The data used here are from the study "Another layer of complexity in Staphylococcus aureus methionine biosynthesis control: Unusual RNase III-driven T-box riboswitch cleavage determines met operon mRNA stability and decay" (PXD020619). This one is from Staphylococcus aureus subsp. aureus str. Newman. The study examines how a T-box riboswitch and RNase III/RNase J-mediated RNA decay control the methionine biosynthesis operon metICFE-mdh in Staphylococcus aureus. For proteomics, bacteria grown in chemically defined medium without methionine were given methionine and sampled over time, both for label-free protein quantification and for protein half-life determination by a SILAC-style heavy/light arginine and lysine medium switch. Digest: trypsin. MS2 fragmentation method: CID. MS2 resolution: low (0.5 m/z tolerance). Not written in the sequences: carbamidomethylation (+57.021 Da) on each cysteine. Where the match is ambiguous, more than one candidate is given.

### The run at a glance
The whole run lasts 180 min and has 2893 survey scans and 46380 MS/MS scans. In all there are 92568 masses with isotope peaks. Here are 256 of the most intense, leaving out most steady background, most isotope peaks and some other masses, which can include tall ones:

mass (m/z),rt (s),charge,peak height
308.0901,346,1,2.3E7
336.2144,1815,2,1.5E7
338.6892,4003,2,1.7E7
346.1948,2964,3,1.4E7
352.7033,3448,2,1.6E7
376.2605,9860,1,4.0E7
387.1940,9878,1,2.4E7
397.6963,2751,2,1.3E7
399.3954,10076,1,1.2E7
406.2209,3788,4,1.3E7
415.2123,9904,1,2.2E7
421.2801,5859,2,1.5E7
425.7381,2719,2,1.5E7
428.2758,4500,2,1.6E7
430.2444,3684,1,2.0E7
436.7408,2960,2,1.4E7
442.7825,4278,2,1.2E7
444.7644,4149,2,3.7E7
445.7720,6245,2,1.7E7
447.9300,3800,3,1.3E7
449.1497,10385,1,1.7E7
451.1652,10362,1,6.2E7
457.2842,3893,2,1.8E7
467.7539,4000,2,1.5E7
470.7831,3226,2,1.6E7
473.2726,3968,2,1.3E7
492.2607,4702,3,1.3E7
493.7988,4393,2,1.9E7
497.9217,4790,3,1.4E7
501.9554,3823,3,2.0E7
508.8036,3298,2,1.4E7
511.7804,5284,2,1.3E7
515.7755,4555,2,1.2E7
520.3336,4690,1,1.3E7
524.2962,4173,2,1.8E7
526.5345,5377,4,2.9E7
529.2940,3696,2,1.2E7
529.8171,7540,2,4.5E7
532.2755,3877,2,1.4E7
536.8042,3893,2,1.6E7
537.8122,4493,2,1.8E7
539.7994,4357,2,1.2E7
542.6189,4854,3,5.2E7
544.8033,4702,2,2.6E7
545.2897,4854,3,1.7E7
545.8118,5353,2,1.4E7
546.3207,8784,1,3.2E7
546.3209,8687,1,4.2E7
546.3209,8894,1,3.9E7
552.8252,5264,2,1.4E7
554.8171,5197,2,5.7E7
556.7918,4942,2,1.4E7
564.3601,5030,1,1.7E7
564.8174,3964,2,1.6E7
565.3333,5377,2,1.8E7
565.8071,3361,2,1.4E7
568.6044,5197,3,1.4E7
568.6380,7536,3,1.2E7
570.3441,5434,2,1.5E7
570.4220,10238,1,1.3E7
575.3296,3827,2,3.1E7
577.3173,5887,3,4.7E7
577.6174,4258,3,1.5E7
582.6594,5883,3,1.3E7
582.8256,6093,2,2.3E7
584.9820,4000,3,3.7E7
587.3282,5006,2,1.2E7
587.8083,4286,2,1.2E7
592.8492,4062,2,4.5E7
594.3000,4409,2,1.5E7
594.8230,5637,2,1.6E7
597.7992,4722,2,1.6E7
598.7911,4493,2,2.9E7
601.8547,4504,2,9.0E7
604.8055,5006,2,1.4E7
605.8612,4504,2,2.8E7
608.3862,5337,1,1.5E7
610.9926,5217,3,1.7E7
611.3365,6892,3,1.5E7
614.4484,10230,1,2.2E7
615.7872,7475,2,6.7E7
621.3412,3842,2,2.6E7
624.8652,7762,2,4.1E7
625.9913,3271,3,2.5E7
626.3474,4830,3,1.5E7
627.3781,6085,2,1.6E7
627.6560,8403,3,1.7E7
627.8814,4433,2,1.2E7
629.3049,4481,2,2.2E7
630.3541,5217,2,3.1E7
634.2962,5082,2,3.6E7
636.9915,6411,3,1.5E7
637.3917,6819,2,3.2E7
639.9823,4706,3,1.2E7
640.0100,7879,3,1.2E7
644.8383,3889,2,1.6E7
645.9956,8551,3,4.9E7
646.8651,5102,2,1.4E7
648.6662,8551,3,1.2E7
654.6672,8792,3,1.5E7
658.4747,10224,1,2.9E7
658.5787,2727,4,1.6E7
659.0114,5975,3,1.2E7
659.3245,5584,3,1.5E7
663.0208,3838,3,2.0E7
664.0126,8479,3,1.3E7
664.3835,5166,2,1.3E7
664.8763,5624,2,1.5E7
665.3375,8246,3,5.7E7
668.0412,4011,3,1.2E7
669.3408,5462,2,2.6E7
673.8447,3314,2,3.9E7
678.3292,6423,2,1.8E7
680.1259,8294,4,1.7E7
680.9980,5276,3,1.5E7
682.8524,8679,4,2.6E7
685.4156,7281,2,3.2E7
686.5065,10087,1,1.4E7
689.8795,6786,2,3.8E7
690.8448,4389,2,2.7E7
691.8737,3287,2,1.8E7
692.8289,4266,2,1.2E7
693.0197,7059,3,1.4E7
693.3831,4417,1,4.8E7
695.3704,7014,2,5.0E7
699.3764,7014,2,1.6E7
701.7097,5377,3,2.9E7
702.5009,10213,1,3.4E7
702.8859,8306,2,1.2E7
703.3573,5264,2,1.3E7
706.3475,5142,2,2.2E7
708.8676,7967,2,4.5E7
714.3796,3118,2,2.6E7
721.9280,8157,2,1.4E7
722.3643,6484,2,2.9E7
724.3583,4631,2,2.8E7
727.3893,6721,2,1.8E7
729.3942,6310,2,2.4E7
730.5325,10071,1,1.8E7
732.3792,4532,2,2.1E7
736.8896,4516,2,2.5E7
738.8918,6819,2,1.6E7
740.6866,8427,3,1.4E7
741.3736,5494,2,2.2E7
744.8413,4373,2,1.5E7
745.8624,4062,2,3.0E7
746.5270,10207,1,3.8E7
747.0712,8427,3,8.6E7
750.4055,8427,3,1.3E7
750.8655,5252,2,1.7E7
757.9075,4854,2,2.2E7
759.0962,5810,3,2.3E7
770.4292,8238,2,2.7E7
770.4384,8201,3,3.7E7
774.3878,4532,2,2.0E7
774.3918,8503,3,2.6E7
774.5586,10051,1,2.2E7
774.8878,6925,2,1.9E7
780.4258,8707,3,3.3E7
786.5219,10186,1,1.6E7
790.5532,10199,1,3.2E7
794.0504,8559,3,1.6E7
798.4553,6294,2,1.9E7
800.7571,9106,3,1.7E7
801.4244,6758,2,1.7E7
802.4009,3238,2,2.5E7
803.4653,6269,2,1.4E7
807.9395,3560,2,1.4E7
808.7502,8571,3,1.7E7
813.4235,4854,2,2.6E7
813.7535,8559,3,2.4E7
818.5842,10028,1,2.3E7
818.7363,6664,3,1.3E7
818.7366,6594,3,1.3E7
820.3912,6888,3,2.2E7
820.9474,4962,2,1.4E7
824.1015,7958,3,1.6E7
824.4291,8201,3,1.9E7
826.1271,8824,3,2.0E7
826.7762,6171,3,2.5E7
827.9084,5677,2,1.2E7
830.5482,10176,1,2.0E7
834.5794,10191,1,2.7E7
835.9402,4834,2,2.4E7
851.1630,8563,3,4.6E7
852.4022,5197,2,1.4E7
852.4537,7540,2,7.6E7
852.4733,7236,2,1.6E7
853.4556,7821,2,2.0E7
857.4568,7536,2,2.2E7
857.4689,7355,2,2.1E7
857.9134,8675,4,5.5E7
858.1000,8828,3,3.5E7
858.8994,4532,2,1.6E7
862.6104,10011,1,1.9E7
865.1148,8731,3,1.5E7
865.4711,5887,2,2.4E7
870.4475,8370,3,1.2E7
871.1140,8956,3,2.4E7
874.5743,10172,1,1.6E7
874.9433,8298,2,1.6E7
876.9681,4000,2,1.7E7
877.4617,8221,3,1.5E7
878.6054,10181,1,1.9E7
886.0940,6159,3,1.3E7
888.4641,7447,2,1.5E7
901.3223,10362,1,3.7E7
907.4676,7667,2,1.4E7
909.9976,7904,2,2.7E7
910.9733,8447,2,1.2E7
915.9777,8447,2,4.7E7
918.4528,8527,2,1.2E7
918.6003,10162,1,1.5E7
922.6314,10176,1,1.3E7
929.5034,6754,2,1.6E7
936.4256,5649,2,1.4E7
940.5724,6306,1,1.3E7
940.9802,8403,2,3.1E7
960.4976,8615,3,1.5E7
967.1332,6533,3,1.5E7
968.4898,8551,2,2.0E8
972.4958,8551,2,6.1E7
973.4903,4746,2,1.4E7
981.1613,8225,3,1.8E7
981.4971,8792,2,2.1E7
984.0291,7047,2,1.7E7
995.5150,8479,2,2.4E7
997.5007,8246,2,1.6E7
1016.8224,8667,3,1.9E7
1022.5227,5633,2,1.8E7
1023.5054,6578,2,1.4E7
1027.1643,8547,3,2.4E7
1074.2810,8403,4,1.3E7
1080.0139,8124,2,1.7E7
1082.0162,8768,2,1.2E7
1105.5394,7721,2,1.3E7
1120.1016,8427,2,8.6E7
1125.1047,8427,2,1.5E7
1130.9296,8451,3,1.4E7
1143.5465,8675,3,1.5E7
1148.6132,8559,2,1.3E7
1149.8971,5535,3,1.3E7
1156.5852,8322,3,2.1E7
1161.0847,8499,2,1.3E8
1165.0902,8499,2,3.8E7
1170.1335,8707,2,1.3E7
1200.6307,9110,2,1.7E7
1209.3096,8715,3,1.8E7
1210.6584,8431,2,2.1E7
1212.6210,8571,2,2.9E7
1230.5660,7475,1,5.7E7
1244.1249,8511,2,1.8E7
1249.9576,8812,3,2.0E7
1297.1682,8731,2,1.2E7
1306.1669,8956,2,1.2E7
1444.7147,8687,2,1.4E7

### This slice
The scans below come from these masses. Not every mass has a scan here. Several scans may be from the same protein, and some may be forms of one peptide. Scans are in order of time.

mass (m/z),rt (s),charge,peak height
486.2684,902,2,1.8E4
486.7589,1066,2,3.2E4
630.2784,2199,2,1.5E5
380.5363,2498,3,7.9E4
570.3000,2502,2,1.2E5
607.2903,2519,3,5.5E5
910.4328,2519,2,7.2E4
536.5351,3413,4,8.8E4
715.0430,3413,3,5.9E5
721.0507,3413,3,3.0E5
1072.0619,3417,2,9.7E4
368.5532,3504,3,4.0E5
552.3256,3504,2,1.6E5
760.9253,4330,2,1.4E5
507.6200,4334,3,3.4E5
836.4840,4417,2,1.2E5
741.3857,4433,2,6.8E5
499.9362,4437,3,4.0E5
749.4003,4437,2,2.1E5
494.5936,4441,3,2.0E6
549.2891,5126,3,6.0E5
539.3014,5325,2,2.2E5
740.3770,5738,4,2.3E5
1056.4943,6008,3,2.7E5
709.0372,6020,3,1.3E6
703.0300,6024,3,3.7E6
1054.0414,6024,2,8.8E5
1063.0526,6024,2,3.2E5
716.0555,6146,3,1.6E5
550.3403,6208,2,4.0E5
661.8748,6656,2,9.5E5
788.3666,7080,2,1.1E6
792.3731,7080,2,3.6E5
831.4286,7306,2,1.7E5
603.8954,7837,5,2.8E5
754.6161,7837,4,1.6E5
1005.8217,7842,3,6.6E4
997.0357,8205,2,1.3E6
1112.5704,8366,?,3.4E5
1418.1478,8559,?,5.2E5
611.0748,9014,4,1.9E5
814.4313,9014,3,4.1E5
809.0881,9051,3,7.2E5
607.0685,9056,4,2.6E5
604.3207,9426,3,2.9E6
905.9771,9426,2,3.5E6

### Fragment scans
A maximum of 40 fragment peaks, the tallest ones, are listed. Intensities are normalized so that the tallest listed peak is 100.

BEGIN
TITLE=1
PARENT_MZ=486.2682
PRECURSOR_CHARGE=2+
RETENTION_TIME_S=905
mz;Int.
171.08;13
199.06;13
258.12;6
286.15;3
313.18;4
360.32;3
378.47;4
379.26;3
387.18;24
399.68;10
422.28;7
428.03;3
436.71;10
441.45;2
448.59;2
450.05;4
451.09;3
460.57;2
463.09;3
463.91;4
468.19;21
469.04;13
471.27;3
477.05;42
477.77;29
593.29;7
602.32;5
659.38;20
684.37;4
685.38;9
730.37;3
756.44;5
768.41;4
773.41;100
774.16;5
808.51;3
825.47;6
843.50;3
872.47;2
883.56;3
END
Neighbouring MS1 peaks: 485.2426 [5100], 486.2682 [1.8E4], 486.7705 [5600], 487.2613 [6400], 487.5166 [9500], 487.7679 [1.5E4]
Assignment: VVNGNQNVK
Probability: 99%
Not ruled out: none close
Protein: Catabolite control protein A (ccpA, P67655)
Peak labels: 360.32 is y3 +NVK, 602.32 is y5 +NQ, 659.38 is y6 +G, 773.41 is y7 +N, 387.18 is y7 2+, 872.47 is y8 +V, 436.71 is y8 2+, 199.06 is b2 +VV, 313.18 is b3 +N, 825.47 is b8, 471.27 is y4-NH3, 756.44 is y7-NH3, 808.51 is b8-NH3, 171.08 is a2, 477.05 is prec-H2O 2+

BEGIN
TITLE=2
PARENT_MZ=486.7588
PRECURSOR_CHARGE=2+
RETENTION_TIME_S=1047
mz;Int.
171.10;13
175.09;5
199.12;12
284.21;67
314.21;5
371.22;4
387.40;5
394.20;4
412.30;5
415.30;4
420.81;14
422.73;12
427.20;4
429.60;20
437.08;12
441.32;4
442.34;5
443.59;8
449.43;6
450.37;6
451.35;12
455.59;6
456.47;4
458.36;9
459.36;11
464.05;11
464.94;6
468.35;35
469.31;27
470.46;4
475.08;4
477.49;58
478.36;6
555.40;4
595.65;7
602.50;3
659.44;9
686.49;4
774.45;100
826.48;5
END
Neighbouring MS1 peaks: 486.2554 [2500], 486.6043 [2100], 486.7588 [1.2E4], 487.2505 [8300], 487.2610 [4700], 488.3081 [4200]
Compared with scan 1, the neutral mass is about 0.98 Da heavier. Shared peaks include scan 1's b2, y5 and y6.
Assignment: VVN(+0.98)GNQNVK
Probability: 99%
Not ruled out: none close
Protein: Catabolite control protein A (ccpA, P67655)
Peak labels: 602.50 is y5, 659.44 is y6 +G, 774.45 is y7 +N(+0.98), 199.12 is b2 +VV, 314.21 is b3 +N(+0.98), 371.22 is b4 +G, 826.48 is b8, 468.35 is b5-NH3, 171.10 is a2, 477.49 is prec-H2O 2+

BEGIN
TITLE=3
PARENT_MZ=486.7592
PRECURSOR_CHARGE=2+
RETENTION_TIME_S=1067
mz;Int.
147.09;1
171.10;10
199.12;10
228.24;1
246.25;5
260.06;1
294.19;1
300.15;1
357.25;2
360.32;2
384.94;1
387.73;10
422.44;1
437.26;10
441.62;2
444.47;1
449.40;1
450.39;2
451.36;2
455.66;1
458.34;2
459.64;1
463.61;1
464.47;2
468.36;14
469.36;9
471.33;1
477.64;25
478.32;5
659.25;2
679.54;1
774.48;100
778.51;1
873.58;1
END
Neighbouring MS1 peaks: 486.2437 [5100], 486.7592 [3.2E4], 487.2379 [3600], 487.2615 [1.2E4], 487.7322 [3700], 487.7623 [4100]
The same precursor as scan 2 and at about the same time. Shared peaks include that scan's b2, y6 and y7.
Assignment: VVN(+0.98)GNQNVK
Probability: 95%
Not ruled out: none close
Protein: Catabolite control protein A (ccpA, P67655)
Peak labels: 246.25 is y2 +VK, 659.25 is y6, 774.48 is y7 +N(+0.98), 387.73 is y7 2+, 437.26 is y8 2+ +V, 199.12 is b2 +VV, 468.36 is b5-NH3, 171.10 is a2, 477.64 is prec-H2O 2+

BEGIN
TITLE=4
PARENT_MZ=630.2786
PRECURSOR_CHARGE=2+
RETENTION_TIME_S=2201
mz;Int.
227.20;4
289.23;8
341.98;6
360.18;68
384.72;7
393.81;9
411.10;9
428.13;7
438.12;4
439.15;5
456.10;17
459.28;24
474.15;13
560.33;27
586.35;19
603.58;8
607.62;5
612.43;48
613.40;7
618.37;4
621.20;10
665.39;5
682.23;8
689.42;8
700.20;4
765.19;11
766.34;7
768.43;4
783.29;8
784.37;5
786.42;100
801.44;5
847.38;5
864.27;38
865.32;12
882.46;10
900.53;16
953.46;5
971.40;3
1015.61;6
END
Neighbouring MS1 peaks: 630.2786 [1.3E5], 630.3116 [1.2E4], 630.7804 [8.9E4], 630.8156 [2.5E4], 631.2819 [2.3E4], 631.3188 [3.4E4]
Assignment: EDDNPETVANR
Probability: 99%
Not ruled out: none close
Protein: Adenylate kinase (adk, P65201)
Peak labels: 289.23 is y2 +NR, 459.28 is y4 +VA, 560.33 is y5 +T, 689.42 is y6 +E, 786.42 is y7 +P, 393.81 is y7 2+, 900.53 is y8 +N, 1015.61 is y9 +D, 474.15 is b4, 700.20 is b6 +PE, 801.44 is b7 +T, 971.40 is b9 +VA, 768.43 is y7-H2O, 384.72 is y7-H2O 2+, 227.20 is b2-H2O, 341.98 is b3-H2O, 456.10 is b4-H2O, 682.23 is b6-H2O, 783.29 is b7-H2O, 953.46 is b9-H2O, 360.18 is b3 or y3, 882.46 is y8-H2O or b8-H2O, 621.20 is prec-H2O 2+

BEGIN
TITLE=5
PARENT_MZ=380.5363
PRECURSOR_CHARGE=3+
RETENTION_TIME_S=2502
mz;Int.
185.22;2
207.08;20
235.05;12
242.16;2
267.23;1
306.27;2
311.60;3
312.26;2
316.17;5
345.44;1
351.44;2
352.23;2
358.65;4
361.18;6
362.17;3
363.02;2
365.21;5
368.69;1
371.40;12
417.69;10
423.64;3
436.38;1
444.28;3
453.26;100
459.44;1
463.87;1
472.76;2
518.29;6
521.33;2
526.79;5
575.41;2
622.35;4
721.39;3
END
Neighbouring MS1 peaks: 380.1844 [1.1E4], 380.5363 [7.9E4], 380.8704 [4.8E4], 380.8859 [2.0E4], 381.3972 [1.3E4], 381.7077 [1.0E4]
Assignment: SFALVGGEHSK(+8.01)
Probability: 99%
Not ruled out: none close
Protein: Catabolite control protein A (ccpA, P67655)
Peak labels: 622.35 is y6, 311.60 is y6 2+, 721.39 is y7 +V, 417.69 is y8 2+ +L, 453.26 is y9 2+ +A, 526.79 is y10 2+ +F, 235.05 is b2 +SF, 306.27 is b3 +A, 518.29 is b5 +LV, 444.28 is y9-H2O 2+, 207.08 is a2

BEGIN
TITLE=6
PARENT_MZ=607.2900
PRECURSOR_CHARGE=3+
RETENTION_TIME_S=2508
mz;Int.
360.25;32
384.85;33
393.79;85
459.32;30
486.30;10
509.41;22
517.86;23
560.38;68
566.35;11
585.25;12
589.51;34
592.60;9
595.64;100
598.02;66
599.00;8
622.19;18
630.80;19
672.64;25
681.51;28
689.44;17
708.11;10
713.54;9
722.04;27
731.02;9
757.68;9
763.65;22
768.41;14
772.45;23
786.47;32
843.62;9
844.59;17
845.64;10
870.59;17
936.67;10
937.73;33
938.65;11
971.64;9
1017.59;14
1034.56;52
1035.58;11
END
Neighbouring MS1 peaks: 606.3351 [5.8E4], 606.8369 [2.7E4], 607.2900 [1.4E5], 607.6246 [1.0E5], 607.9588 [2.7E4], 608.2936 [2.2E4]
Compared with scan 4, this peptide measures about 560.31 Da heavier. Shared peaks include scan 4's y4, y5, y6, y7 and y7 2+. Moved by the same mass: scan 4's b4 to 1034.56 (b8 here).
Assignment: LYQREDDNPETVANR
Probability: 99%
Not ruled out: none close
Protein: Adenylate kinase (adk, P65201)
Peak labels: 360.25 is y3 +ANR, 459.32 is y4 +V, 560.38 is y5 +T, 689.44 is y6 +E, 786.47 is y7 +P, 393.79 is y7 2+, 772.45 is y13 2+, 1034.56 is b8, 517.86 is b8 2+, 681.51 is b11 2+ +PET, 731.02 is b12 2+ +V, 768.41 is y7-H2O, 722.04 is b12-H2O 2+, 1035.58 is b8 M+1

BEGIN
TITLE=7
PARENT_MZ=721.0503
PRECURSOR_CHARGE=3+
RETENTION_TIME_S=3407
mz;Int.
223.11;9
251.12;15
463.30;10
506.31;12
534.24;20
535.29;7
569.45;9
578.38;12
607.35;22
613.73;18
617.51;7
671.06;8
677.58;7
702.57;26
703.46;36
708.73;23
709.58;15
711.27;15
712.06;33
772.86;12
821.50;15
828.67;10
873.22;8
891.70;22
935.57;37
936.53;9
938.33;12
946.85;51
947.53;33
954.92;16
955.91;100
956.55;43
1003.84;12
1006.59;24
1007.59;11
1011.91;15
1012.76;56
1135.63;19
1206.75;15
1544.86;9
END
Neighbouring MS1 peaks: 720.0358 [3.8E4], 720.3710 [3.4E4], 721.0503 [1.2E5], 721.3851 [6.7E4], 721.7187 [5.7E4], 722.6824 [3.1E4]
Assignment: HIETK(+8.01)PQLAEANTLTYGTR(+10.01)
Probability: 99%
Not ruled out: none close
Protein: 6-phosphogluconate dehydrogenase, decarboxylating (NWMN_2201, A0A0H3KID5)
Peak labels: 506.31 is y4, 607.35 is y5 +T, 821.50 is y7 +TL, 935.57 is y8 +N, 1006.59 is y9 +A, 1135.63 is y10 +E, 1206.75 is y11 +A, 1544.86 is y14 +PQL, 772.86 is y14 2+, 891.70 is y16 2+ +TK(+8.01), 955.91 is y17 2+ +E, 1012.76 is y18 2+ +I, 251.12 is b2 +HI, 617.51 is b5 +ETK(+8.01), 578.38 is b10 2+, 613.73 is b11 2+ +A, 671.06 is b12 2+ +N, 828.67 is b15 2+ +TLT, 938.33 is b17 2+ +YG, 703.46 is y6-NH3, 1003.84 is y18-H2O 2+, 463.30 is b4-H2O, 569.45 is b10-H2O 2+, 936.53 is y8 M+1, 1007.59 is y9 M+1

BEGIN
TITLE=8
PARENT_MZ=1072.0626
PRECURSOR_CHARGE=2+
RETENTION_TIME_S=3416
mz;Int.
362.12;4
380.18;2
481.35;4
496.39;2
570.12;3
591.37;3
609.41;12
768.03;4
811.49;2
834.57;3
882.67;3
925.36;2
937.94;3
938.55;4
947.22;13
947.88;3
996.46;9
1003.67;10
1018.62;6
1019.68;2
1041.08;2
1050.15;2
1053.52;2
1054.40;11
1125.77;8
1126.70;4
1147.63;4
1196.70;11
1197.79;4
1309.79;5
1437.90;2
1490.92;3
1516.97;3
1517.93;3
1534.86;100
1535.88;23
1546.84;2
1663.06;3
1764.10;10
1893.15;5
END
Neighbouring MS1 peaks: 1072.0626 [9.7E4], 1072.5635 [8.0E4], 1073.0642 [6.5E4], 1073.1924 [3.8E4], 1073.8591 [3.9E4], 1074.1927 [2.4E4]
Compared with scan 7, the neutral mass is about 18.02 Da lighter. Moved by the same mass, divided by the ion's charge: scan 7's y16 2+ to 882.67, y17 2+ to 947.22, y18 2+ to 1003.67.
Assignment: HIETKPQLAEANTLTYGTR
Probability: 99%
Not ruled out: none close
Protein: 6-phosphogluconate dehydrogenase, decarboxylating (NWMN_2201, A0A0H3KID5)
Peak labels: 496.39 is y4, 811.49 is y7 +TLT, 996.46 is y9 +AN, 1125.77 is y10 +E, 1196.70 is y11 +A, 1309.79 is y12 +L, 1437.90 is y13 +Q, 1534.86 is y14 +P, 768.03 is y14 2+, 1663.06 is y15 +K, 1764.10 is y16 +T, 882.67 is y16 2+, 1893.15 is y17 +E, 947.22 is y17 2+, 1003.67 is y18 2+ +I, 380.18 is b3 +HIE, 481.35 is b4 +T, 609.41 is b5 +K, 834.57 is b7 +PQ, 1018.62 is b9 +LA, 1147.63 is b10 +E, 1546.84 is b14, 1516.97 is y14-H2O, 1517.93 is y14-NH3, 362.12 is b3-H2O, 591.37 is b5-H2O, 1019.68 is b9 M+1, 1126.70 is y10 M+1, 1197.79 is y11 M+1, 1535.88 is y14 M+1

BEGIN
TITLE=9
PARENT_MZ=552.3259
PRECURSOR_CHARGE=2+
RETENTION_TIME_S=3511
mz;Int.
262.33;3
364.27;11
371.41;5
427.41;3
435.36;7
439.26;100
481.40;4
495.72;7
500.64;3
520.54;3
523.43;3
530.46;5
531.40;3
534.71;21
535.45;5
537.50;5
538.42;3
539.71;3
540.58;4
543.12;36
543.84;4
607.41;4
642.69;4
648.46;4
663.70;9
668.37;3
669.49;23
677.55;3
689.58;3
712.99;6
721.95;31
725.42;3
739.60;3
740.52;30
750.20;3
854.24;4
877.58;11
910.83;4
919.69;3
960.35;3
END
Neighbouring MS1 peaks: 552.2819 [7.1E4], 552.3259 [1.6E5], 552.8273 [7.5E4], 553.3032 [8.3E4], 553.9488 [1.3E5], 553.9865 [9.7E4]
Assignment: LLHAIELER(+10.01)
Probability: 99%
Not ruled out: none close
Protein: 6-phosphogluconate dehydrogenase, decarboxylating (NWMN_2201, A0A0H3KID5)
Peak labels: 427.41 is y3 +LER(+10.01), 669.49 is y5 +IE, 740.52 is y6 +A, 877.58 is y7 +H, 439.26 is y7 2+, 364.27 is b3 +LLH, 435.36 is b4 +A, 677.55 is b6 +IE, 919.69 is b8 +LE, 530.46 is b5-H2O, 543.12 is prec-H2O 2+

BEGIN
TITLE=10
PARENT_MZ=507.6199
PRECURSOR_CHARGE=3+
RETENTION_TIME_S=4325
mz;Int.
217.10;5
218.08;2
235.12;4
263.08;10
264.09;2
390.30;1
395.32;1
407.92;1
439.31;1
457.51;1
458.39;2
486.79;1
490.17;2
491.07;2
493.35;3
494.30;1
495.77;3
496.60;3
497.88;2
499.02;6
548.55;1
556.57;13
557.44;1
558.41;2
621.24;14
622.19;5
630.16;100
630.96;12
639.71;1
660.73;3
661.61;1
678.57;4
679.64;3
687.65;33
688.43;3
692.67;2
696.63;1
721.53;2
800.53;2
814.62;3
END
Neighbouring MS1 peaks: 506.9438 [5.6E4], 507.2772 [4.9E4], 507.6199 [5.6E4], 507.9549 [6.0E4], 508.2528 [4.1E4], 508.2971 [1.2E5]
Assignment: FDFTPVGK(+8.01)PANIAK(+8.01)
Probability: 99%
Not ruled out: none close
Protein: Ribonuclease J 1 (rnj1, Q99V09)
Peak labels: 621.24 is y6, 814.62 is y8 +GK(+8.01), 556.57 is y11 2+ +TPV, 630.16 is y12 2+ +F, 687.65 is y13 2+ +D, 263.08 is b2 +FD, 678.57 is y13-H2O 2+, 235.12 is a2, 622.19 is y6 M+1

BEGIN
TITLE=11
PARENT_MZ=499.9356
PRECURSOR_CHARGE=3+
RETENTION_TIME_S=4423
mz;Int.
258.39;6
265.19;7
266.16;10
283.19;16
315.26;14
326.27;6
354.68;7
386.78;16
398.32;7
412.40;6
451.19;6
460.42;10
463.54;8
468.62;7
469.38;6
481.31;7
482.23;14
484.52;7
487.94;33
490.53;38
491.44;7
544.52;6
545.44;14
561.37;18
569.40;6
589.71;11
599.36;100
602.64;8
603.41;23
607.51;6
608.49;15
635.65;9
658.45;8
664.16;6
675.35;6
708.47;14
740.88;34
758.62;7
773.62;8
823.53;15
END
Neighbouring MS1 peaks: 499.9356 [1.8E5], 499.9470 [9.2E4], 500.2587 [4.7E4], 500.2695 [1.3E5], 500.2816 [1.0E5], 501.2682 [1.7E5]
Assignment: QSK(+8.01)PILDFYDQK(+8.01)
Probability: 99%
Not ruled out: none close
Protein: Adenylate kinase (adk, P65201)
Peak labels: 283.19 is y2 +QK(+8.01), 398.32 is y3 +D, 561.37 is y4 +Y, 708.47 is y5 +F, 823.53 is y6 +D, 412.40 is y6 2+, 608.49 is b10 2+, 265.19 is y2-H2O, 266.16 is y2-NH3, 545.44 is b5-NH3, 658.45 is b6-NH3, 386.78 is b7-H2O 2+, 599.36 is b10-H2O 2+

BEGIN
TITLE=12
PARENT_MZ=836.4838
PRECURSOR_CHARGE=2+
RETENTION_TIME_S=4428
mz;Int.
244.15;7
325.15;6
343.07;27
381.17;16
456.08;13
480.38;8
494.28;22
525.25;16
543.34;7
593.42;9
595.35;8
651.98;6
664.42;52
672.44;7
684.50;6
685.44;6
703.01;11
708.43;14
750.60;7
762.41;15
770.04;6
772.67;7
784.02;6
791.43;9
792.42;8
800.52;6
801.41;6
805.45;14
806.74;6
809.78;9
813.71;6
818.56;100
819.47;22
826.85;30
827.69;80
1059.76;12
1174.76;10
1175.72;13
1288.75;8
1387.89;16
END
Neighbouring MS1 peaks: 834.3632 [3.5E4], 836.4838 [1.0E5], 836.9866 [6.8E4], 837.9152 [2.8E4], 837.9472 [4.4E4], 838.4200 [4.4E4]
Assignment: unknown

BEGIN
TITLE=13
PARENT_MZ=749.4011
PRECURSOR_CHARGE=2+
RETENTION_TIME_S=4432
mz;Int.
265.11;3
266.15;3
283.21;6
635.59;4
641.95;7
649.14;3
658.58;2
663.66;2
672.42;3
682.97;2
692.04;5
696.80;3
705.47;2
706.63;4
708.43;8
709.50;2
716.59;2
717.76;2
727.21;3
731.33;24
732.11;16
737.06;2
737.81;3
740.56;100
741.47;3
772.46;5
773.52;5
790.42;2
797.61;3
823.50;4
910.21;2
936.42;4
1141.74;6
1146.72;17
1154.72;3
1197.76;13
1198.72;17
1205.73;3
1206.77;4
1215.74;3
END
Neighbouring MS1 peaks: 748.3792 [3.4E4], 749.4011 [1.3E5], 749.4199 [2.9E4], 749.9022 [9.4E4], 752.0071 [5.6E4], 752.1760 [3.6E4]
The same neutral mass as scan 11, at another charge and at about the same time. The peaks in common include scan 11's y2, y5 and y6.
Assignment: QSK(+8.01)PILDFYDQK(+8.01)
Probability: 99%
Not ruled out: none close
Protein: Adenylate kinase (adk, P65201)
Peak labels: 283.21 is y2 +QK(+8.01), 708.43 is y5 +FYD, 823.50 is y6 +D, 936.42 is y7 +L, 1146.72 is y9 +PI, 641.95 is y10 2+ +K(+8.01), 790.42 is b7, 1215.74 is b10 +FYD, 658.58 is b6-NH3, 772.46 is b7-H2O, 1197.76 is b10-H2O, 1198.72 is b10-NH3, 740.56 is prec-H2O 2+, 709.50 is y5 M+1

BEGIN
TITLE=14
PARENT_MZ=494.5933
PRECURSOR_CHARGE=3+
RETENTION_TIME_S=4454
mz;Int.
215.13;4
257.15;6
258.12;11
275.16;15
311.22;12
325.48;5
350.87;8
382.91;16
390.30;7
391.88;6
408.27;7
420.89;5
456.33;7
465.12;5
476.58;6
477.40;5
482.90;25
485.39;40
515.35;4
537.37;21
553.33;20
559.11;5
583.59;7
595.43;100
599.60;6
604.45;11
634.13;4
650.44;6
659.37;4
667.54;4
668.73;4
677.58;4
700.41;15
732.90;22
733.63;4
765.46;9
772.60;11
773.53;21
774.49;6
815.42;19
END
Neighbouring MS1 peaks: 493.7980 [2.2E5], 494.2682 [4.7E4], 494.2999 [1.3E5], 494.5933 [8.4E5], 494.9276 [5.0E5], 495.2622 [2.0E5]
Assignment: QSKPILDFYDQK
Probability: 99%
Not ruled out: none close
Protein: Adenylate kinase (adk, P65201)
Peak labels: 275.16 is y2 +QK, 390.30 is y3 +D, 553.33 is y4 +Y, 700.41 is y5 +F, 350.87 is y5 2+, 815.42 is y6 +D, 408.27 is y6 2+, 634.13 is y10 2+, 677.58 is y11 2+ +S, 667.54 is b6, 391.88 is b7 2+ +D, 604.45 is b10 2+ +FYD, 258.12 is y2-NH3, 537.37 is b5-NH3, 650.44 is b6-NH3, 765.46 is b7-NH3, 382.91 is b7-H2O 2+, 595.43 is b10-H2O 2+

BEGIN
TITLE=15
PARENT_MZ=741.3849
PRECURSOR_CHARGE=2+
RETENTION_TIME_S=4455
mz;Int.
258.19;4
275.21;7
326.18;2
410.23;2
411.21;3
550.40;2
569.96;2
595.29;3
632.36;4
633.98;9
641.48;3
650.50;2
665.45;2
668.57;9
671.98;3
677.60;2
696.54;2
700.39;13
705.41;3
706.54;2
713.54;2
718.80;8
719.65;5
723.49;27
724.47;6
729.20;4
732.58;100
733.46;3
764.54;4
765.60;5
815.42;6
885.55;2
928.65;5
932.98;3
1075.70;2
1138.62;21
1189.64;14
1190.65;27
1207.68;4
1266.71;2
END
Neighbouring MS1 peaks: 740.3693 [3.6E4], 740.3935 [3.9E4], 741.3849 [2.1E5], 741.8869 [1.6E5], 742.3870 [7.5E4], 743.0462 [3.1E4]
The same neutral mass as scan 14, in a different charge state and at about the same time. Recurring here: scan 14's y2, y5, y6, y10 2+ and y11 2+.
Assignment: QSKPILDFYDQK
Probability: 99%
Not ruled out: none close
Protein: Adenylate kinase (adk, P65201)
Peak labels: 275.21 is y2 +QK, 700.39 is y5 +FYD, 815.42 is y6 +D, 1138.62 is y9 +PIL, 569.96 is y9 2+, 1266.71 is y10 +K, 633.98 is y10 2+, 677.60 is y11 2+ +S, 1207.68 is b10, 258.19 is y2-NH3, 326.18 is b3-H2O, 650.50 is b6-NH3, 764.54 is b7-H2O, 765.60 is b7-NH3, 1075.70 is b9-NH3, 1189.64 is b10-H2O, 1190.65 is b10-NH3, 668.57 is b11 2+ or y11-H2O 2+, 732.58 is prec-H2O 2+

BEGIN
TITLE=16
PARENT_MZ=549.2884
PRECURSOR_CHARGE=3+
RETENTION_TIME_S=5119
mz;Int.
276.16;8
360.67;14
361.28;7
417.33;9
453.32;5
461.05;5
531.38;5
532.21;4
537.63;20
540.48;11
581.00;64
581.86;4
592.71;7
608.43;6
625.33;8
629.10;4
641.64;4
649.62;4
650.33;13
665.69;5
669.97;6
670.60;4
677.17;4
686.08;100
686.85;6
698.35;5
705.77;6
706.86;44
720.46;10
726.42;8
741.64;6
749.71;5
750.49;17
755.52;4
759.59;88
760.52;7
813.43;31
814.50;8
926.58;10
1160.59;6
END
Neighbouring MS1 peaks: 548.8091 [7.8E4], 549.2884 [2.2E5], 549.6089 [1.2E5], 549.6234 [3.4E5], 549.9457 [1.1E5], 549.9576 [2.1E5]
Assignment: KFPIPHISTGDMFR
Probability: 99%
Not ruled out: none close
Protein: Adenylate kinase (adk, P65201)
Peak labels: 453.32 is y3 +MFR, 625.33 is y5 +GD, 726.42 is y6 +T, 813.43 is y7 +S, 926.58 is y8 +I, 1160.59 is y10 +PH, 581.00 is y10 2+, 686.08 is y12 2+ +PI, 759.59 is y13 2+ +F, 276.16 is b2 +KF, 720.46 is b6, 417.33 is b7 2+ +I, 461.05 is b8 2+ +S, 750.49 is y13-H2O 2+, 360.67 is b6 2+ or b10 3+, 814.50 is y7 M+1

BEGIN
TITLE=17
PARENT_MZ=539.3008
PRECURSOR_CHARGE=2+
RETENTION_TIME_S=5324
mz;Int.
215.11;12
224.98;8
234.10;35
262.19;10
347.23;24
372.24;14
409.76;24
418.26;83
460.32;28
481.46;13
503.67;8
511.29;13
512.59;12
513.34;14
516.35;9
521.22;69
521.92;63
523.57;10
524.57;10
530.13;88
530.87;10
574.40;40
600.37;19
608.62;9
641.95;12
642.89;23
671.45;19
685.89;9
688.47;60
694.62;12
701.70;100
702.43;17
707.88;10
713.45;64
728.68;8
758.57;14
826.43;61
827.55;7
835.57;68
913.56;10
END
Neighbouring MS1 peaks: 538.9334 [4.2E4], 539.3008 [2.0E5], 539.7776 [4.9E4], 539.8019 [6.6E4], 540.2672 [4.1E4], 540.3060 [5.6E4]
Assignment: EIFNNLLSK
Probability: 99%
Not ruled out: none close
Protein: Catabolite control protein A (ccpA, P67655)
Peak labels: 234.10 is y2 +SK, 347.23 is y3 +L, 460.32 is y4 +L, 574.40 is y5 +N, 688.47 is y6 +N, 835.57 is y7 +F, 418.26 is y7 2+, 372.24 is b3-H2O, 600.37 is b5-H2O, 713.45 is b6-H2O, 826.43 is b7-H2O, 913.56 is b8-H2O, 215.11 is a2, 530.13 is prec-H2O 2+

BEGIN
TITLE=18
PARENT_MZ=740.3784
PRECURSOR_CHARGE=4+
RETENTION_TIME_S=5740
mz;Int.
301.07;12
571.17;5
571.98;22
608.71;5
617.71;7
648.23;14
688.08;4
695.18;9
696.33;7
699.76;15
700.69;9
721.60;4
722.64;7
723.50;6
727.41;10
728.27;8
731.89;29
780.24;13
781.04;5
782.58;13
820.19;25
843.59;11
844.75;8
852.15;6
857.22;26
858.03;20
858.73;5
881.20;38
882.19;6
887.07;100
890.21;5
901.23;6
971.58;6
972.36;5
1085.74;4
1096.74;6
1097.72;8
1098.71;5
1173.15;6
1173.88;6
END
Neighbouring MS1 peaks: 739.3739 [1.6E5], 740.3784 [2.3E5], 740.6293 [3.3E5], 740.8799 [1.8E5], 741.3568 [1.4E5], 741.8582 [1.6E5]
Assignment: YHSIISNSDNDPEK(+8.01)EK(+8.01)EIFNNLLSK(+8.01)
Probability: 90%
Not ruled out: none close
Protein: Catabolite control protein A (ccpA, P67655)
Peak labels: 843.59 is y7, 1085.74 is y9 +EI, 857.22 is y14 2+, 571.98 is y14 3+, 971.58 is y16 2+ +ND, 648.23 is y16 3+, 1173.15 is y20 2+, 782.58 is y20 3+, 820.19 is y21 3+ +I, 887.07 is y23 3+ +SI, 301.07 is b2 +YH, 881.20 is y23-H2O 3+ or y23-NH3 3+

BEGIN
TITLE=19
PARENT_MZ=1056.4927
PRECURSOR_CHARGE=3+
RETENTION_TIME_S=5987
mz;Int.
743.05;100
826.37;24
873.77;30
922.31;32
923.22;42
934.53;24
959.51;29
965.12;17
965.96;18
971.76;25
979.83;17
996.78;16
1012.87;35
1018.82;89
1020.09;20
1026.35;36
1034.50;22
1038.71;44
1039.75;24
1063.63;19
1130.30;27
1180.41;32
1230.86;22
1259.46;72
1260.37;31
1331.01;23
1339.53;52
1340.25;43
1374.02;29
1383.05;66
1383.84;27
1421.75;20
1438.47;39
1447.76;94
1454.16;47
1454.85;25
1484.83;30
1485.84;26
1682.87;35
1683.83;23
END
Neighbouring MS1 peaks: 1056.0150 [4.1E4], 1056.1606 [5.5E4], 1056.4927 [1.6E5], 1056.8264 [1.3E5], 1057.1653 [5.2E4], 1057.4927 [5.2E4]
Assignment: ICESCGTTYHLVFN(+0.98)PPKVEGICDIDGGK
Probability: 95%
Not ruled out: none close
Protein: Adenylate kinase (adk, P65201)
Peak labels: 934.53 is y9, 1063.63 is y10 +E, 1484.83 is y14, 743.05 is y14 2+, 873.77 is y16 2+ +FN(+0.98), 923.22 is y17 2+ +V, 979.83 is y18 2+ +L, 1130.30 is y20 2+ +YH, 1180.41 is y21 2+ +T, 1230.86 is y22 2+ +T, 1259.46 is y23 2+ +G, 1339.53 is y24 2+ +C, 1383.05 is y25 2+ +S, 1447.76 is y26 2+ +E, 1018.82 is y27 3+ +C, 1421.75 is b12, 1454.16 is b25 2+, 1485.84 is y14 M+1

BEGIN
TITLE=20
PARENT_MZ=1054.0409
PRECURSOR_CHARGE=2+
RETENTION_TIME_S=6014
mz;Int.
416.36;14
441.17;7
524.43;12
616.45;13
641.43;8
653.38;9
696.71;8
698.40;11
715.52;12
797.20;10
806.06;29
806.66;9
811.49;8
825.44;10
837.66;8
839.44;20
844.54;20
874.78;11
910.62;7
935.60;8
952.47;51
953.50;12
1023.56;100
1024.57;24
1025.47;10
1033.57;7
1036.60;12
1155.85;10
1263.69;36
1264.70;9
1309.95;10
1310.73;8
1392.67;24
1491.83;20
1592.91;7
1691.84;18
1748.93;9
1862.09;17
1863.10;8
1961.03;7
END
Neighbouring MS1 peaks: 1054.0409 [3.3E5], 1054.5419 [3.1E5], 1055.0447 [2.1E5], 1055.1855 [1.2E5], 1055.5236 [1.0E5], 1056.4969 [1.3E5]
Assignment: SYMDRGELVPDEVTVGIVK
Probability: 99%
Not ruled out: none close
Protein: Adenylate kinase (adk, P65201)
Peak labels: 416.36 is y4, 616.45 is y6 +TV, 715.52 is y7 +V, 844.54 is y8 +E, 1155.85 is y11 +VPD, 806.06 is y15 2+, 653.38 is b5, 839.44 is b7 +GE, 952.47 is b8 +L, 1263.69 is b11 +VPD, 1392.67 is b12 +E, 1491.83 is b13 +V, 1691.84 is b15 +TV, 1748.93 is b16 +G, 1862.09 is b17 +I, 1961.03 is b18 +V, 935.60 is b8-NH3, 1033.57 is b9-H2O, 837.66 is b15-H2O 2+, 811.49 is a7, 1023.56 is a9, 797.20 is y15-H2O 2+ or b14 2+, 953.50 is b8 M+1, 1264.70 is b11 M+1, 1863.10 is b17 M+1

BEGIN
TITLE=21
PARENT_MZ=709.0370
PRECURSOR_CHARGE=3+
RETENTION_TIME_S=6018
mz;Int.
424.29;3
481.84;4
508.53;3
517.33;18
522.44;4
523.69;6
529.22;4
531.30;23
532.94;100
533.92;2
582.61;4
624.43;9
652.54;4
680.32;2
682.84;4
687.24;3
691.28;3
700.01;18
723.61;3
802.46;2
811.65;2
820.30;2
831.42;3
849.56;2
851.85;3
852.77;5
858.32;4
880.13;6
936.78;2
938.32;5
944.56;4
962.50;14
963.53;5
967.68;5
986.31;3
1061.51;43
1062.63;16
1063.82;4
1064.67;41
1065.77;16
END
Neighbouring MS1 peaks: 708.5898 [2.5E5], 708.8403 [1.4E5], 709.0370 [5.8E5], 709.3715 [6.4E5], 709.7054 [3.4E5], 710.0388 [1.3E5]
Assignment: SYMDR(+10.01)GELVPDEVTVGIVK(+8.01)
Probability: 99%
Not ruled out: none close
Protein: Adenylate kinase (adk, P65201)
Peak labels: 424.29 is y4, 624.43 is y6 +TV, 723.61 is y7 +V, 967.68 is y9 +DE, 1064.67 is y10 +P, 532.94 is y10 2+, 962.50 is b8, 481.84 is b8 2+, 1061.51 is b9 +V, 531.30 is b9 2+, 880.13 is b16 2+, 831.42 is b7-H2O, 944.56 is b8-H2O, 963.53 is b8 M+1, 1062.63 is b9 M+1, 1065.77 is y10 M+1

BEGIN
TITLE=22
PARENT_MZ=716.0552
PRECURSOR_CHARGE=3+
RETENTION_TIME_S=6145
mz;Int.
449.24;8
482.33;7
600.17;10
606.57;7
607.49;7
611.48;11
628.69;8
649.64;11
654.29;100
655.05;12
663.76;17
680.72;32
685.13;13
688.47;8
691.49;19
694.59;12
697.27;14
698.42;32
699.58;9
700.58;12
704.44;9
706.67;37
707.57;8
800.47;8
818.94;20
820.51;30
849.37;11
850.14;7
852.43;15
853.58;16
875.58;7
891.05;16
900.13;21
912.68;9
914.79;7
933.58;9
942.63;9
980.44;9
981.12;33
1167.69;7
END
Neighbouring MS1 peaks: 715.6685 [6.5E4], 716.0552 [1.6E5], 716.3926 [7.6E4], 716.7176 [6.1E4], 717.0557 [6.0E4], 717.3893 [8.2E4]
Assignment: ANPNIIK(+8.01)DPELIEEITYR(+10.01)
Probability: 99%
Not ruled out: none close
Protein: Aspartokinase (thrA, A0A0H3KCK0)
Peak labels: 449.24 is y3 +TYR(+10.01), 691.49 is y5 +EI, 820.51 is y6 +E, 933.58 is y7 +I, 694.59 is y11 2+, 818.94 is y13 2+ +IK(+8.01), 875.58 is y14 2+ +I, 981.12 is y16 2+ +PN, 654.29 is y16 3+, 607.49 is b11 2+, 663.76 is b12 2+ +I, 849.37 is b15 2+ +EEI, 900.13 is b16 2+ +T, 891.05 is b16-H2O 2+, 482.33 is a5

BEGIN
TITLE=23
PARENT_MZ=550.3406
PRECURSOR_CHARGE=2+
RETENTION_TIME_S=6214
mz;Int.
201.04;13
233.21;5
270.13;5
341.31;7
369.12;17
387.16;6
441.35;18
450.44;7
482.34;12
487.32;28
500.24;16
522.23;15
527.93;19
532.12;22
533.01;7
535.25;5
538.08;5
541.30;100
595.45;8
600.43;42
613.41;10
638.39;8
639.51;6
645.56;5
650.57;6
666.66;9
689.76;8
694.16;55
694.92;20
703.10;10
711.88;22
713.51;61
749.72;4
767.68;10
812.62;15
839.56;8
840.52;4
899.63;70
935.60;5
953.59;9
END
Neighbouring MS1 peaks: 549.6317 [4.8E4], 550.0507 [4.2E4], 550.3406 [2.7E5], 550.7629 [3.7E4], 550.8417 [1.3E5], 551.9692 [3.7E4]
Assignment: AESVLINLLK
Probability: 99%
Not ruled out: none close
Protein: PhoH-like protein (phoH, A0A0H3KCZ9)
Peak labels: 487.32 is y4, 600.43 is y5 +I, 713.51 is y6 +L, 812.62 is y7 +V, 899.63 is y8 +S, 450.44 is y8 2+, 201.04 is b2 +AE, 387.16 is b4 +SV, 500.24 is b5 +L, 613.41 is b6 +I, 840.52 is b8 +NL, 953.59 is b9 +L, 441.35 is y8-H2O 2+, 270.13 is b3-H2O, 369.12 is b4-H2O, 482.34 is b5-H2O, 595.45 is b6-H2O, 935.60 is b9-H2O, 541.30 is prec-H2O 2+

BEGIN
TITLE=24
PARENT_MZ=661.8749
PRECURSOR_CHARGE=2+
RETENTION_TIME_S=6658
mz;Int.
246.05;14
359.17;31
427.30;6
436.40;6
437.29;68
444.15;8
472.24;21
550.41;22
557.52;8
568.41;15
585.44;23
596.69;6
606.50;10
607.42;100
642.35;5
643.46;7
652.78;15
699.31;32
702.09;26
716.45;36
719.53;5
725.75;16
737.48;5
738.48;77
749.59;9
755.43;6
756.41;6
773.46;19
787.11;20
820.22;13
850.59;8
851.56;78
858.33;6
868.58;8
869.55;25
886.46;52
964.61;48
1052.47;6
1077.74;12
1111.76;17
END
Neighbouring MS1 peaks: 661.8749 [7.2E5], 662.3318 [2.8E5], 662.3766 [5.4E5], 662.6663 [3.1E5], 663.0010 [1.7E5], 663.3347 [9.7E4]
Assignment: MNIILMGLPGAGK(+8.01)
Probability: 99%
Not ruled out: none close
Protein: Adenylate kinase (adk, P65201)
Peak labels: 437.29 is y5, 550.41 is y6 +L, 607.42 is y7 +G, 738.48 is y8 +M, 851.56 is y9 +L, 964.61 is y10 +I, 1077.74 is y11 +I, 596.69 is y12 2+ +N, 246.05 is b2 +MN, 359.17 is b3 +I, 472.24 is b4 +I, 585.44 is b5 +L, 716.45 is b6 +M, 773.46 is b7 +G, 886.46 is b8 +L, 1111.76 is b11 +PGA, 568.41 is b5-NH3, 755.43 is b7-H2O, 868.58 is b8-H2O, 869.55 is b8-NH3, 557.52 is a5, 652.78 is prec-H2O 2+

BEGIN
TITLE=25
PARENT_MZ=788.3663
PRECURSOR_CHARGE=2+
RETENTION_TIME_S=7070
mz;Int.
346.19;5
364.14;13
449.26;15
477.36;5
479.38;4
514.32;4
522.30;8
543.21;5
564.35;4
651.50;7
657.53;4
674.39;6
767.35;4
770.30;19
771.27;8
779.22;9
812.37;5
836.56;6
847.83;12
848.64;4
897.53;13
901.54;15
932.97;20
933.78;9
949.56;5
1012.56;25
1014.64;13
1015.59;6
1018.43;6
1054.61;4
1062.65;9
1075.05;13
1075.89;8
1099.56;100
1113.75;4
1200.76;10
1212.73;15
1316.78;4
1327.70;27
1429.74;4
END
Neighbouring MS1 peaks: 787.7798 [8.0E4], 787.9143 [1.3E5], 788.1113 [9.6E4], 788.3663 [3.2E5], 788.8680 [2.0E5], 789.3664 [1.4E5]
Assignment: FTDISDDMEYVLK
Probability: 99%
Not ruled out: none close
Protein: 6-phosphogluconate dehydrogenase, decarboxylating (NWMN_2201, A0A0H3KID5)
Peak labels: 522.30 is y4, 651.50 is y5 +E, 897.53 is y7 +DM, 1012.56 is y8 +D, 1099.56 is y9 +S, 1212.73 is y10 +I, 1327.70 is y11 +D, 364.14 is b3 +FTD, 477.36 is b4 +I, 564.35 is b5 +S, 1054.61 is b9, 1316.78 is b11 +YV, 1429.74 is b12 +L, 346.19 is b3-H2O, 449.26 is y7 2+ or a4, 779.22 is prec-H2O 2+

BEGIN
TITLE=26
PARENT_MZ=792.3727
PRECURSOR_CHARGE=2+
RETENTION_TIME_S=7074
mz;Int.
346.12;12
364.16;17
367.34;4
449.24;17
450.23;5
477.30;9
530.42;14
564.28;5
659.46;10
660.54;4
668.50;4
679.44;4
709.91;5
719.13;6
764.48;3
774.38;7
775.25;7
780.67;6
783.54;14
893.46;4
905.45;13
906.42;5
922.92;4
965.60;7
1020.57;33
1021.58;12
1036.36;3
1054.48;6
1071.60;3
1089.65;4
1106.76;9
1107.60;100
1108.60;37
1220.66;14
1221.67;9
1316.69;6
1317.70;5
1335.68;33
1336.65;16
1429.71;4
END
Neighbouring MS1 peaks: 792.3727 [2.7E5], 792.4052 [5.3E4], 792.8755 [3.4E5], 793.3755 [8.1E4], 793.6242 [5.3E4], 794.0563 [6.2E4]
Against scan 25, the neutral mass is about 8.01 Da heavier. Recurring here: that scan's b3, b4, b5, b9, b11 and b12. Moved by the same mass: scan 25's y4 to 530.42, y5 to 659.46, y7 to 905.45, y8 to 1020.57, y9 to 1107.60.
Assignment: FTDISDDMEYVLK(+8.01)
Probability: 99%
Not ruled out: none close
Protein: 6-phosphogluconate dehydrogenase, decarboxylating (NWMN_2201, A0A0H3KID5)
Peak labels: 367.34 is y3 +VLK(+8.01), 530.42 is y4 +Y, 659.46 is y5 +E, 905.45 is y7 +DM, 1020.57 is y8 +D, 1107.60 is y9 +S, 1220.66 is y10 +I, 1335.68 is y11 +D, 668.50 is y11 2+, 719.13 is y12 2+ +T, 364.16 is b3 +FTD, 477.30 is b4 +I, 564.28 is b5 +S, 679.44 is b6 +D, 1054.48 is b9 +DME, 1316.69 is b11 +YV, 1429.71 is b12 +L, 1089.65 is y9-H2O, 709.91 is y12-H2O 2+, 346.12 is b3-H2O, 1036.36 is b9-H2O, 449.24 is a4, 783.54 is prec-H2O 2+, 660.54 is y5 M+1, 906.42 is y7 M+1, 1021.58 is y8 M+1, 1108.60 is y9 M+1, 1221.67 is y10 M+1, 1336.65 is y11 M+1

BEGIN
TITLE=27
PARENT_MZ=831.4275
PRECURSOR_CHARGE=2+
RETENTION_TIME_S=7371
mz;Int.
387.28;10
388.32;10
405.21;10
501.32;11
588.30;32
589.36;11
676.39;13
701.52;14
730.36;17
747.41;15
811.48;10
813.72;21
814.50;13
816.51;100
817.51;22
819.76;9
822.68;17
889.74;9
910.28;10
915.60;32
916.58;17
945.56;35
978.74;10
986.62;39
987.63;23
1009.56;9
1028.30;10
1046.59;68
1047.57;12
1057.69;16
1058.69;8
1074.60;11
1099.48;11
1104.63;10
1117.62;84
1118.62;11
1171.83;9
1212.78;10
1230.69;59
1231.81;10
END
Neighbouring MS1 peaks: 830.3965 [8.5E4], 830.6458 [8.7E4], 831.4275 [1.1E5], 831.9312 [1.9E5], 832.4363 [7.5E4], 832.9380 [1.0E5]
Assignment: VDFENAAVDLSLNVR
Probability: 99%
Not ruled out: none close
Protein: 6-phosphogluconate dehydrogenase, decarboxylating (NWMN_2201, A0A0H3KID5)
Peak labels: 388.32 is y3 +NVR, 501.32 is y4 +L, 701.52 is y6 +LS, 816.51 is y7 +D, 915.60 is y8 +V, 986.62 is y9 +A, 1057.69 is y10 +A, 1171.83 is y11 +N, 676.39 is b6, 747.41 is b7 +A, 1074.60 is b10 +VDL, 730.36 is b7-NH3, 1046.59 is a10, 588.30 is b5-NH3 or y5, 822.68 is prec-H2O 2+, 817.51 is y7 M+1, 916.58 is y8 M+1, 987.63 is y9 M+1, 1058.69 is y10 M+1

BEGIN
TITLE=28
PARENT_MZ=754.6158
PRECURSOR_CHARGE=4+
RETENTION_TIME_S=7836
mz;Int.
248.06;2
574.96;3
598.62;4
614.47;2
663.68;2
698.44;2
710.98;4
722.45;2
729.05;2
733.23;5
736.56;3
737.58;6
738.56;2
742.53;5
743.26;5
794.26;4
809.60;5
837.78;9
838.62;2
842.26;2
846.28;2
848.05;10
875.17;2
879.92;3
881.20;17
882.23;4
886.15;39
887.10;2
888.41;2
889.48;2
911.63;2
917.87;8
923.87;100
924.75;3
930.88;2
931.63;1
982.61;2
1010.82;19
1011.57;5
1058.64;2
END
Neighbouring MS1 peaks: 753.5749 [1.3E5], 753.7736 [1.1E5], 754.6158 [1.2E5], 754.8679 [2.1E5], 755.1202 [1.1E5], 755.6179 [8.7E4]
Assignment: SCLNDCYDKVSSIYDHLVKEESLIK
Probability: 99%
Not ruled out: none close
Protein: 6-phosphogluconate dehydrogenase, decarboxylating (NWMN_2201, A0A0H3KID5)
Peak labels: 1058.64 is y9, 598.62 is y10 2+ +H, 737.58 is y12 2+ +YD, 794.26 is y13 2+ +I, 837.78 is y14 2+ +S, 881.20 is y15 2+ +S, 848.05 is y21 3+, 886.15 is y22 3+ +N, 923.87 is y23 3+ +L, 733.23 is b6-NH3

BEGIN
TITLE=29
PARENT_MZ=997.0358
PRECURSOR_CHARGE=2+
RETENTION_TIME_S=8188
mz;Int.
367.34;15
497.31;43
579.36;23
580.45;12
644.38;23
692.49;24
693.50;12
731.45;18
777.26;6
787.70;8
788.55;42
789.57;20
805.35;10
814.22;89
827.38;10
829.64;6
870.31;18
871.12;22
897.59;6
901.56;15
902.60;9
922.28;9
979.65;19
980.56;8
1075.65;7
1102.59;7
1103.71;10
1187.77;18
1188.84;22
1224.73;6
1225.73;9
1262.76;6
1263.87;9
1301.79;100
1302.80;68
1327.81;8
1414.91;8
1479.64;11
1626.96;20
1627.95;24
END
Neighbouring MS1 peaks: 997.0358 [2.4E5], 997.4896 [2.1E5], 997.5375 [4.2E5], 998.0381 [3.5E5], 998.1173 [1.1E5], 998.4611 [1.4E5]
Assignment: unassigned

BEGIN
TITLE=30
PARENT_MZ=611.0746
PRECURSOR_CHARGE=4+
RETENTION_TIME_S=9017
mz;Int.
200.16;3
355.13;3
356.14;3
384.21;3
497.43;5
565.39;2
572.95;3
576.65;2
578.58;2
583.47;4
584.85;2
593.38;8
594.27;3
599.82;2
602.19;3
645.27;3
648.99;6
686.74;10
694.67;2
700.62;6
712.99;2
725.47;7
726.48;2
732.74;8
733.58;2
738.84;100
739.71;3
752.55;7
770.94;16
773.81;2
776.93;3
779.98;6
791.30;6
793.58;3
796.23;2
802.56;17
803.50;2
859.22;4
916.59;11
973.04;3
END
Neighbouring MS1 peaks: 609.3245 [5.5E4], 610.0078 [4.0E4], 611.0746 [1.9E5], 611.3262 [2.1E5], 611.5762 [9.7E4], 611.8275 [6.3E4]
Assignment: NIDGSK(+8.01)DISDVTK(+8.01)DVIDILDHL
Probability: 99%
Not ruled out: none close
Protein: Adenylate kinase (adk, P65201)
Peak labels: 384.21 is y3 +DHL, 497.43 is y4 +L, 725.47 is y6 +DI, 752.55 is y13 2+, 738.84 is y20 3+, 802.56 is b15 2+, 859.22 is b16 2+ +I, 916.59 is b17 2+ +D, 973.04 is b18 2+ +I, 726.48 is y6 M+1

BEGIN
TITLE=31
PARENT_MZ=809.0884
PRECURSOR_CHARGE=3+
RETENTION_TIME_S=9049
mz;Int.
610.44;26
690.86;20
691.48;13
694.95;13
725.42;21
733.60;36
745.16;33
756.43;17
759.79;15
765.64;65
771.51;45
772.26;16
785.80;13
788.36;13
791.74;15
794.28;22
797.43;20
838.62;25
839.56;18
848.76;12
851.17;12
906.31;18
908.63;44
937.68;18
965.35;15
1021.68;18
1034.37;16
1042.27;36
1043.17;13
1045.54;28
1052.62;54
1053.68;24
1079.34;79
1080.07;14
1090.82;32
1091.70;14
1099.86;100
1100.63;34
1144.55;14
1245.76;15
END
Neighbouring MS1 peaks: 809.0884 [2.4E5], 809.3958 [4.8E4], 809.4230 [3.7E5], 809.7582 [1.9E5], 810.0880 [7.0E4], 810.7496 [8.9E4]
Against scan 30, the neutral mass is about 16.03 Da lighter. The peaks in common include that scan's y6. Moved by the same mass, divided by the ion's charge: that scan's b16 2+ to 851.17, b17 2+ to 908.63, b18 2+ to 965.35, y20 3+ to 733.60.
Assignment: NIDGSKDISDVTKDVIDILDHL
Probability: 99%
Not ruled out: none close
Protein: Adenylate kinase (adk, P65201)
Peak labels: 610.44 is y5, 725.42 is y6 +D, 838.62 is y7 +I, 937.68 is y8 +V, 1052.62 is y9 +D, 690.86 is y12 2+ +VTK, 848.76 is y15 2+ +ISD, 906.31 is y16 2+ +D, 1042.27 is y19 2+ +GSK, 1099.86 is y20 2+ +D, 733.60 is y20 3+, 771.51 is y21 3+ +I, 1045.54 is b10, 1144.55 is b11 +V, 1245.76 is b12 +T, 745.16 is b14 2+ +KD, 851.17 is b16 2+ +VI, 908.63 is b17 2+ +D, 965.35 is b18 2+ +I, 1021.68 is b19 2+ +L, 1079.34 is b20 2+ +D, 765.64 is b21 3+ +H, 1053.68 is y9 M+1

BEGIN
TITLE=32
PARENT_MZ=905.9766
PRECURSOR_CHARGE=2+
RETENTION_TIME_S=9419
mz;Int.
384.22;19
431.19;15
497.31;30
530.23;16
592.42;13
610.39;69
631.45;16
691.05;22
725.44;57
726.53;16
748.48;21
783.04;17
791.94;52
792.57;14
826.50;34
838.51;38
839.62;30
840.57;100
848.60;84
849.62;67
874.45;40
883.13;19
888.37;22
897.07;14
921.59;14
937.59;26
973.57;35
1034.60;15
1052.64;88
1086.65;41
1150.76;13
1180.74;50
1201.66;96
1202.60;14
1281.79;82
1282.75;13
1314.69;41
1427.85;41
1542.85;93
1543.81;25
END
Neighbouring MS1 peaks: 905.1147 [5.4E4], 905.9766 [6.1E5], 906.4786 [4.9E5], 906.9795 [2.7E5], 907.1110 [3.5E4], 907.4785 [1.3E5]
Relative to scan 31, this peptide measures about 614.30 Da lighter. Recurring here: that scan's y5, y6, y7, y8, y9, y12 2+ and y15 2+. Shifted by that mass: scan 31's b10 to 431.19 (b4 here), b11 to 530.23 (b5 here), b12 to 631.45 (b6 here).
Assignment: DISDVTKDVIDILDHL
Probability: 99%
Not ruled out: none close
Protein: Adenylate kinase (adk, P65201)
Peak labels: 384.22 is y3 +DHL, 497.31 is y4 +L, 610.39 is y5 +I, 725.44 is y6 +D, 838.51 is y7 +I, 937.59 is y8 +V, 1052.64 is y9 +D, 1180.74 is y10 +K, 1281.79 is y11 +T, 691.05 is y12 2+ +V, 748.48 is y13 2+ +D, 791.94 is y14 2+ +S, 848.60 is y15 2+ +I, 431.19 is b4, 530.23 is b5 +V, 631.45 is b6 +T, 874.45 is b8 +KD, 973.57 is b9 +V, 1086.65 is b10 +I, 1201.66 is b11 +D, 1314.69 is b12 +I, 1427.85 is b13 +L, 1542.85 is b14 +D, 840.57 is b15 2+ +H, 592.42 is y5-H2O, 1034.60 is y9-H2O, 783.04 is y14-H2O 2+, 897.07 is prec-H2O 2+, 726.53 is y6 M+1, 1202.60 is b11 M+1, 1282.75 is y11 M+1, 1543.81 is b14 M+1

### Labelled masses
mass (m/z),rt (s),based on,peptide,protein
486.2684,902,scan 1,VVNGNQNVK,ccpA
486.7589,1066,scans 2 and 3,VVN(+0.98)GNQNVK,ccpA
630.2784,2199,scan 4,EDDNPETVANR,adk
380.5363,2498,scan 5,SFALVGGEHSK(+8.01),ccpA
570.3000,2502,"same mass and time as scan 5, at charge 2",SFALVGGEHSK(+8.01),ccpA
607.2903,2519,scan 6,LYQREDDNPETVANR,adk
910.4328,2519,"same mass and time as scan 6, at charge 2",LYQREDDNPETVANR,adk
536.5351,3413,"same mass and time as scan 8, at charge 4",HIETKPQLAEANTLTYGTR,"6-phosphogluconate dehydrogenase, decarboxylating (A0A0H3KID5)"
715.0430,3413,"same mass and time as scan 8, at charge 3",HIETKPQLAEANTLTYGTR,"6-phosphogluconate dehydrogenase, decarboxylating (A0A0H3KID5)"
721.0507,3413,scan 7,HIETK(+8.01)PQLAEANTLTYGTR(+10.01),"6-phosphogluconate dehydrogenase, decarboxylating (A0A0H3KID5)"
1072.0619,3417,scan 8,HIETKPQLAEANTLTYGTR,"6-phosphogluconate dehydrogenase, decarboxylating (A0A0H3KID5)"
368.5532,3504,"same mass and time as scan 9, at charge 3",LLHAIELER(+10.01),"6-phosphogluconate dehydrogenase, decarboxylating (A0A0H3KID5)"
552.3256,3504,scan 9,LLHAIELER(+10.01),"6-phosphogluconate dehydrogenase, decarboxylating (A0A0H3KID5)"
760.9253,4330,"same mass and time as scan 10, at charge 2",FDFTPVGK(+8.01)PANIAK(+8.01),rnj1
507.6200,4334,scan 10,FDFTPVGK(+8.01)PANIAK(+8.01),rnj1
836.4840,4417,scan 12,unknown,-
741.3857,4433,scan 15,QSKPILDFYDQK,adk
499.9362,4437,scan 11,QSK(+8.01)PILDFYDQK(+8.01),adk
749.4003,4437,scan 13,QSK(+8.01)PILDFYDQK(+8.01),adk
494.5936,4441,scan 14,QSKPILDFYDQK,adk
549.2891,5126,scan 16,KFPIPHISTGDMFR,adk
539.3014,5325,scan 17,EIFNNLLSK,ccpA
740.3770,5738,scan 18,YHSIISNSDNDPEK(+8.01)EK(+8.01)EIFNNLLSK(+8.01),ccpA
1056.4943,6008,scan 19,ICESCGTTYHLVFN(+0.98)PPKVEGICDIDGGK,adk
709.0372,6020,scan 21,SYMDR(+10.01)GELVPDEVTVGIVK(+8.01),adk
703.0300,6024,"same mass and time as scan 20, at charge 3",SYMDRGELVPDEVTVGIVK,adk
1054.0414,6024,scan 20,SYMDRGELVPDEVTVGIVK,adk
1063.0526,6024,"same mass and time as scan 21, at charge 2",SYMDR(+10.01)GELVPDEVTVGIVK(+8.01),adk
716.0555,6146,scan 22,ANPNIIK(+8.01)DPELIEEITYR(+10.01),thrA
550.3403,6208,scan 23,AESVLINLLK,phoH
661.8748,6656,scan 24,MNIILMGLPGAGK(+8.01),adk
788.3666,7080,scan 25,FTDISDDMEYVLK,"6-phosphogluconate dehydrogenase, decarboxylating (A0A0H3KID5)"
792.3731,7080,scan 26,FTDISDDMEYVLK(+8.01),"6-phosphogluconate dehydrogenase, decarboxylating (A0A0H3KID5)"
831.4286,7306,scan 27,VDFENAAVDLSLNVR,"6-phosphogluconate dehydrogenase, decarboxylating (A0A0H3KID5)"
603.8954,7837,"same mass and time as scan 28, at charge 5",SCLNDCYDKVSSIYDHLVKEESLIK,"6-phosphogluconate dehydrogenase, decarboxylating (A0A0H3KID5)"
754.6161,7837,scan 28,SCLNDCYDKVSSIYDHLVKEESLIK,"6-phosphogluconate dehydrogenase, decarboxylating (A0A0H3KID5)"
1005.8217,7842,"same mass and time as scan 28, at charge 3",SCLNDCYDKVSSIYDHLVKEESLIK,"6-phosphogluconate dehydrogenase, decarboxylating (A0A0H3KID5)"
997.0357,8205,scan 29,unknown,-
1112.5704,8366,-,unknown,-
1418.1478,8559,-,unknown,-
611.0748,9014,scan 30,NIDGSK(+8.01)DISDVTK(+8.01)DVIDILDHL,adk
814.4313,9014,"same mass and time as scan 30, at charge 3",NIDGSK(+8.01)DISDVTK(+8.01)DVIDILDHL,adk
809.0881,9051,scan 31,NIDGSKDISDVTKDVIDILDHL,adk
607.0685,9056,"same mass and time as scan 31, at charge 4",NIDGSKDISDVTKDVIDILDHL,adk
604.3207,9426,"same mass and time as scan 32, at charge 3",DISDVTKDVIDILDHL,adk
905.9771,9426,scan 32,DISDVTKDVIDILDHL,adk

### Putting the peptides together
- Scans 1, 2, 3, 5, 17 and 18: 4 peptides of Catabolite control protein A (ccpA, P67655). These scans cover residues 22-30, 91-115 and 179-189 of its 329 residues.
- Scans 4, 6, 11, 13, 14, 15, 16, 19, 20, 21, 24, 30, 31 and 32: 9 peptides of Adenylate kinase (adk, P65201). These scans cover residues 1-13, 23-36, 51-69, 129-171, 178-189 and 194-215 of its 215 residues.
- Scans 7, 8, 9, 25, 26, 27 and 28: 5 peptides of 6-phosphogluconate dehydrogenase, decarboxylating (NWMN_2201, A0A0H3KID5). These scans cover residues 60-72, 124-157, 167-191 and 233-241 of its 360 residues.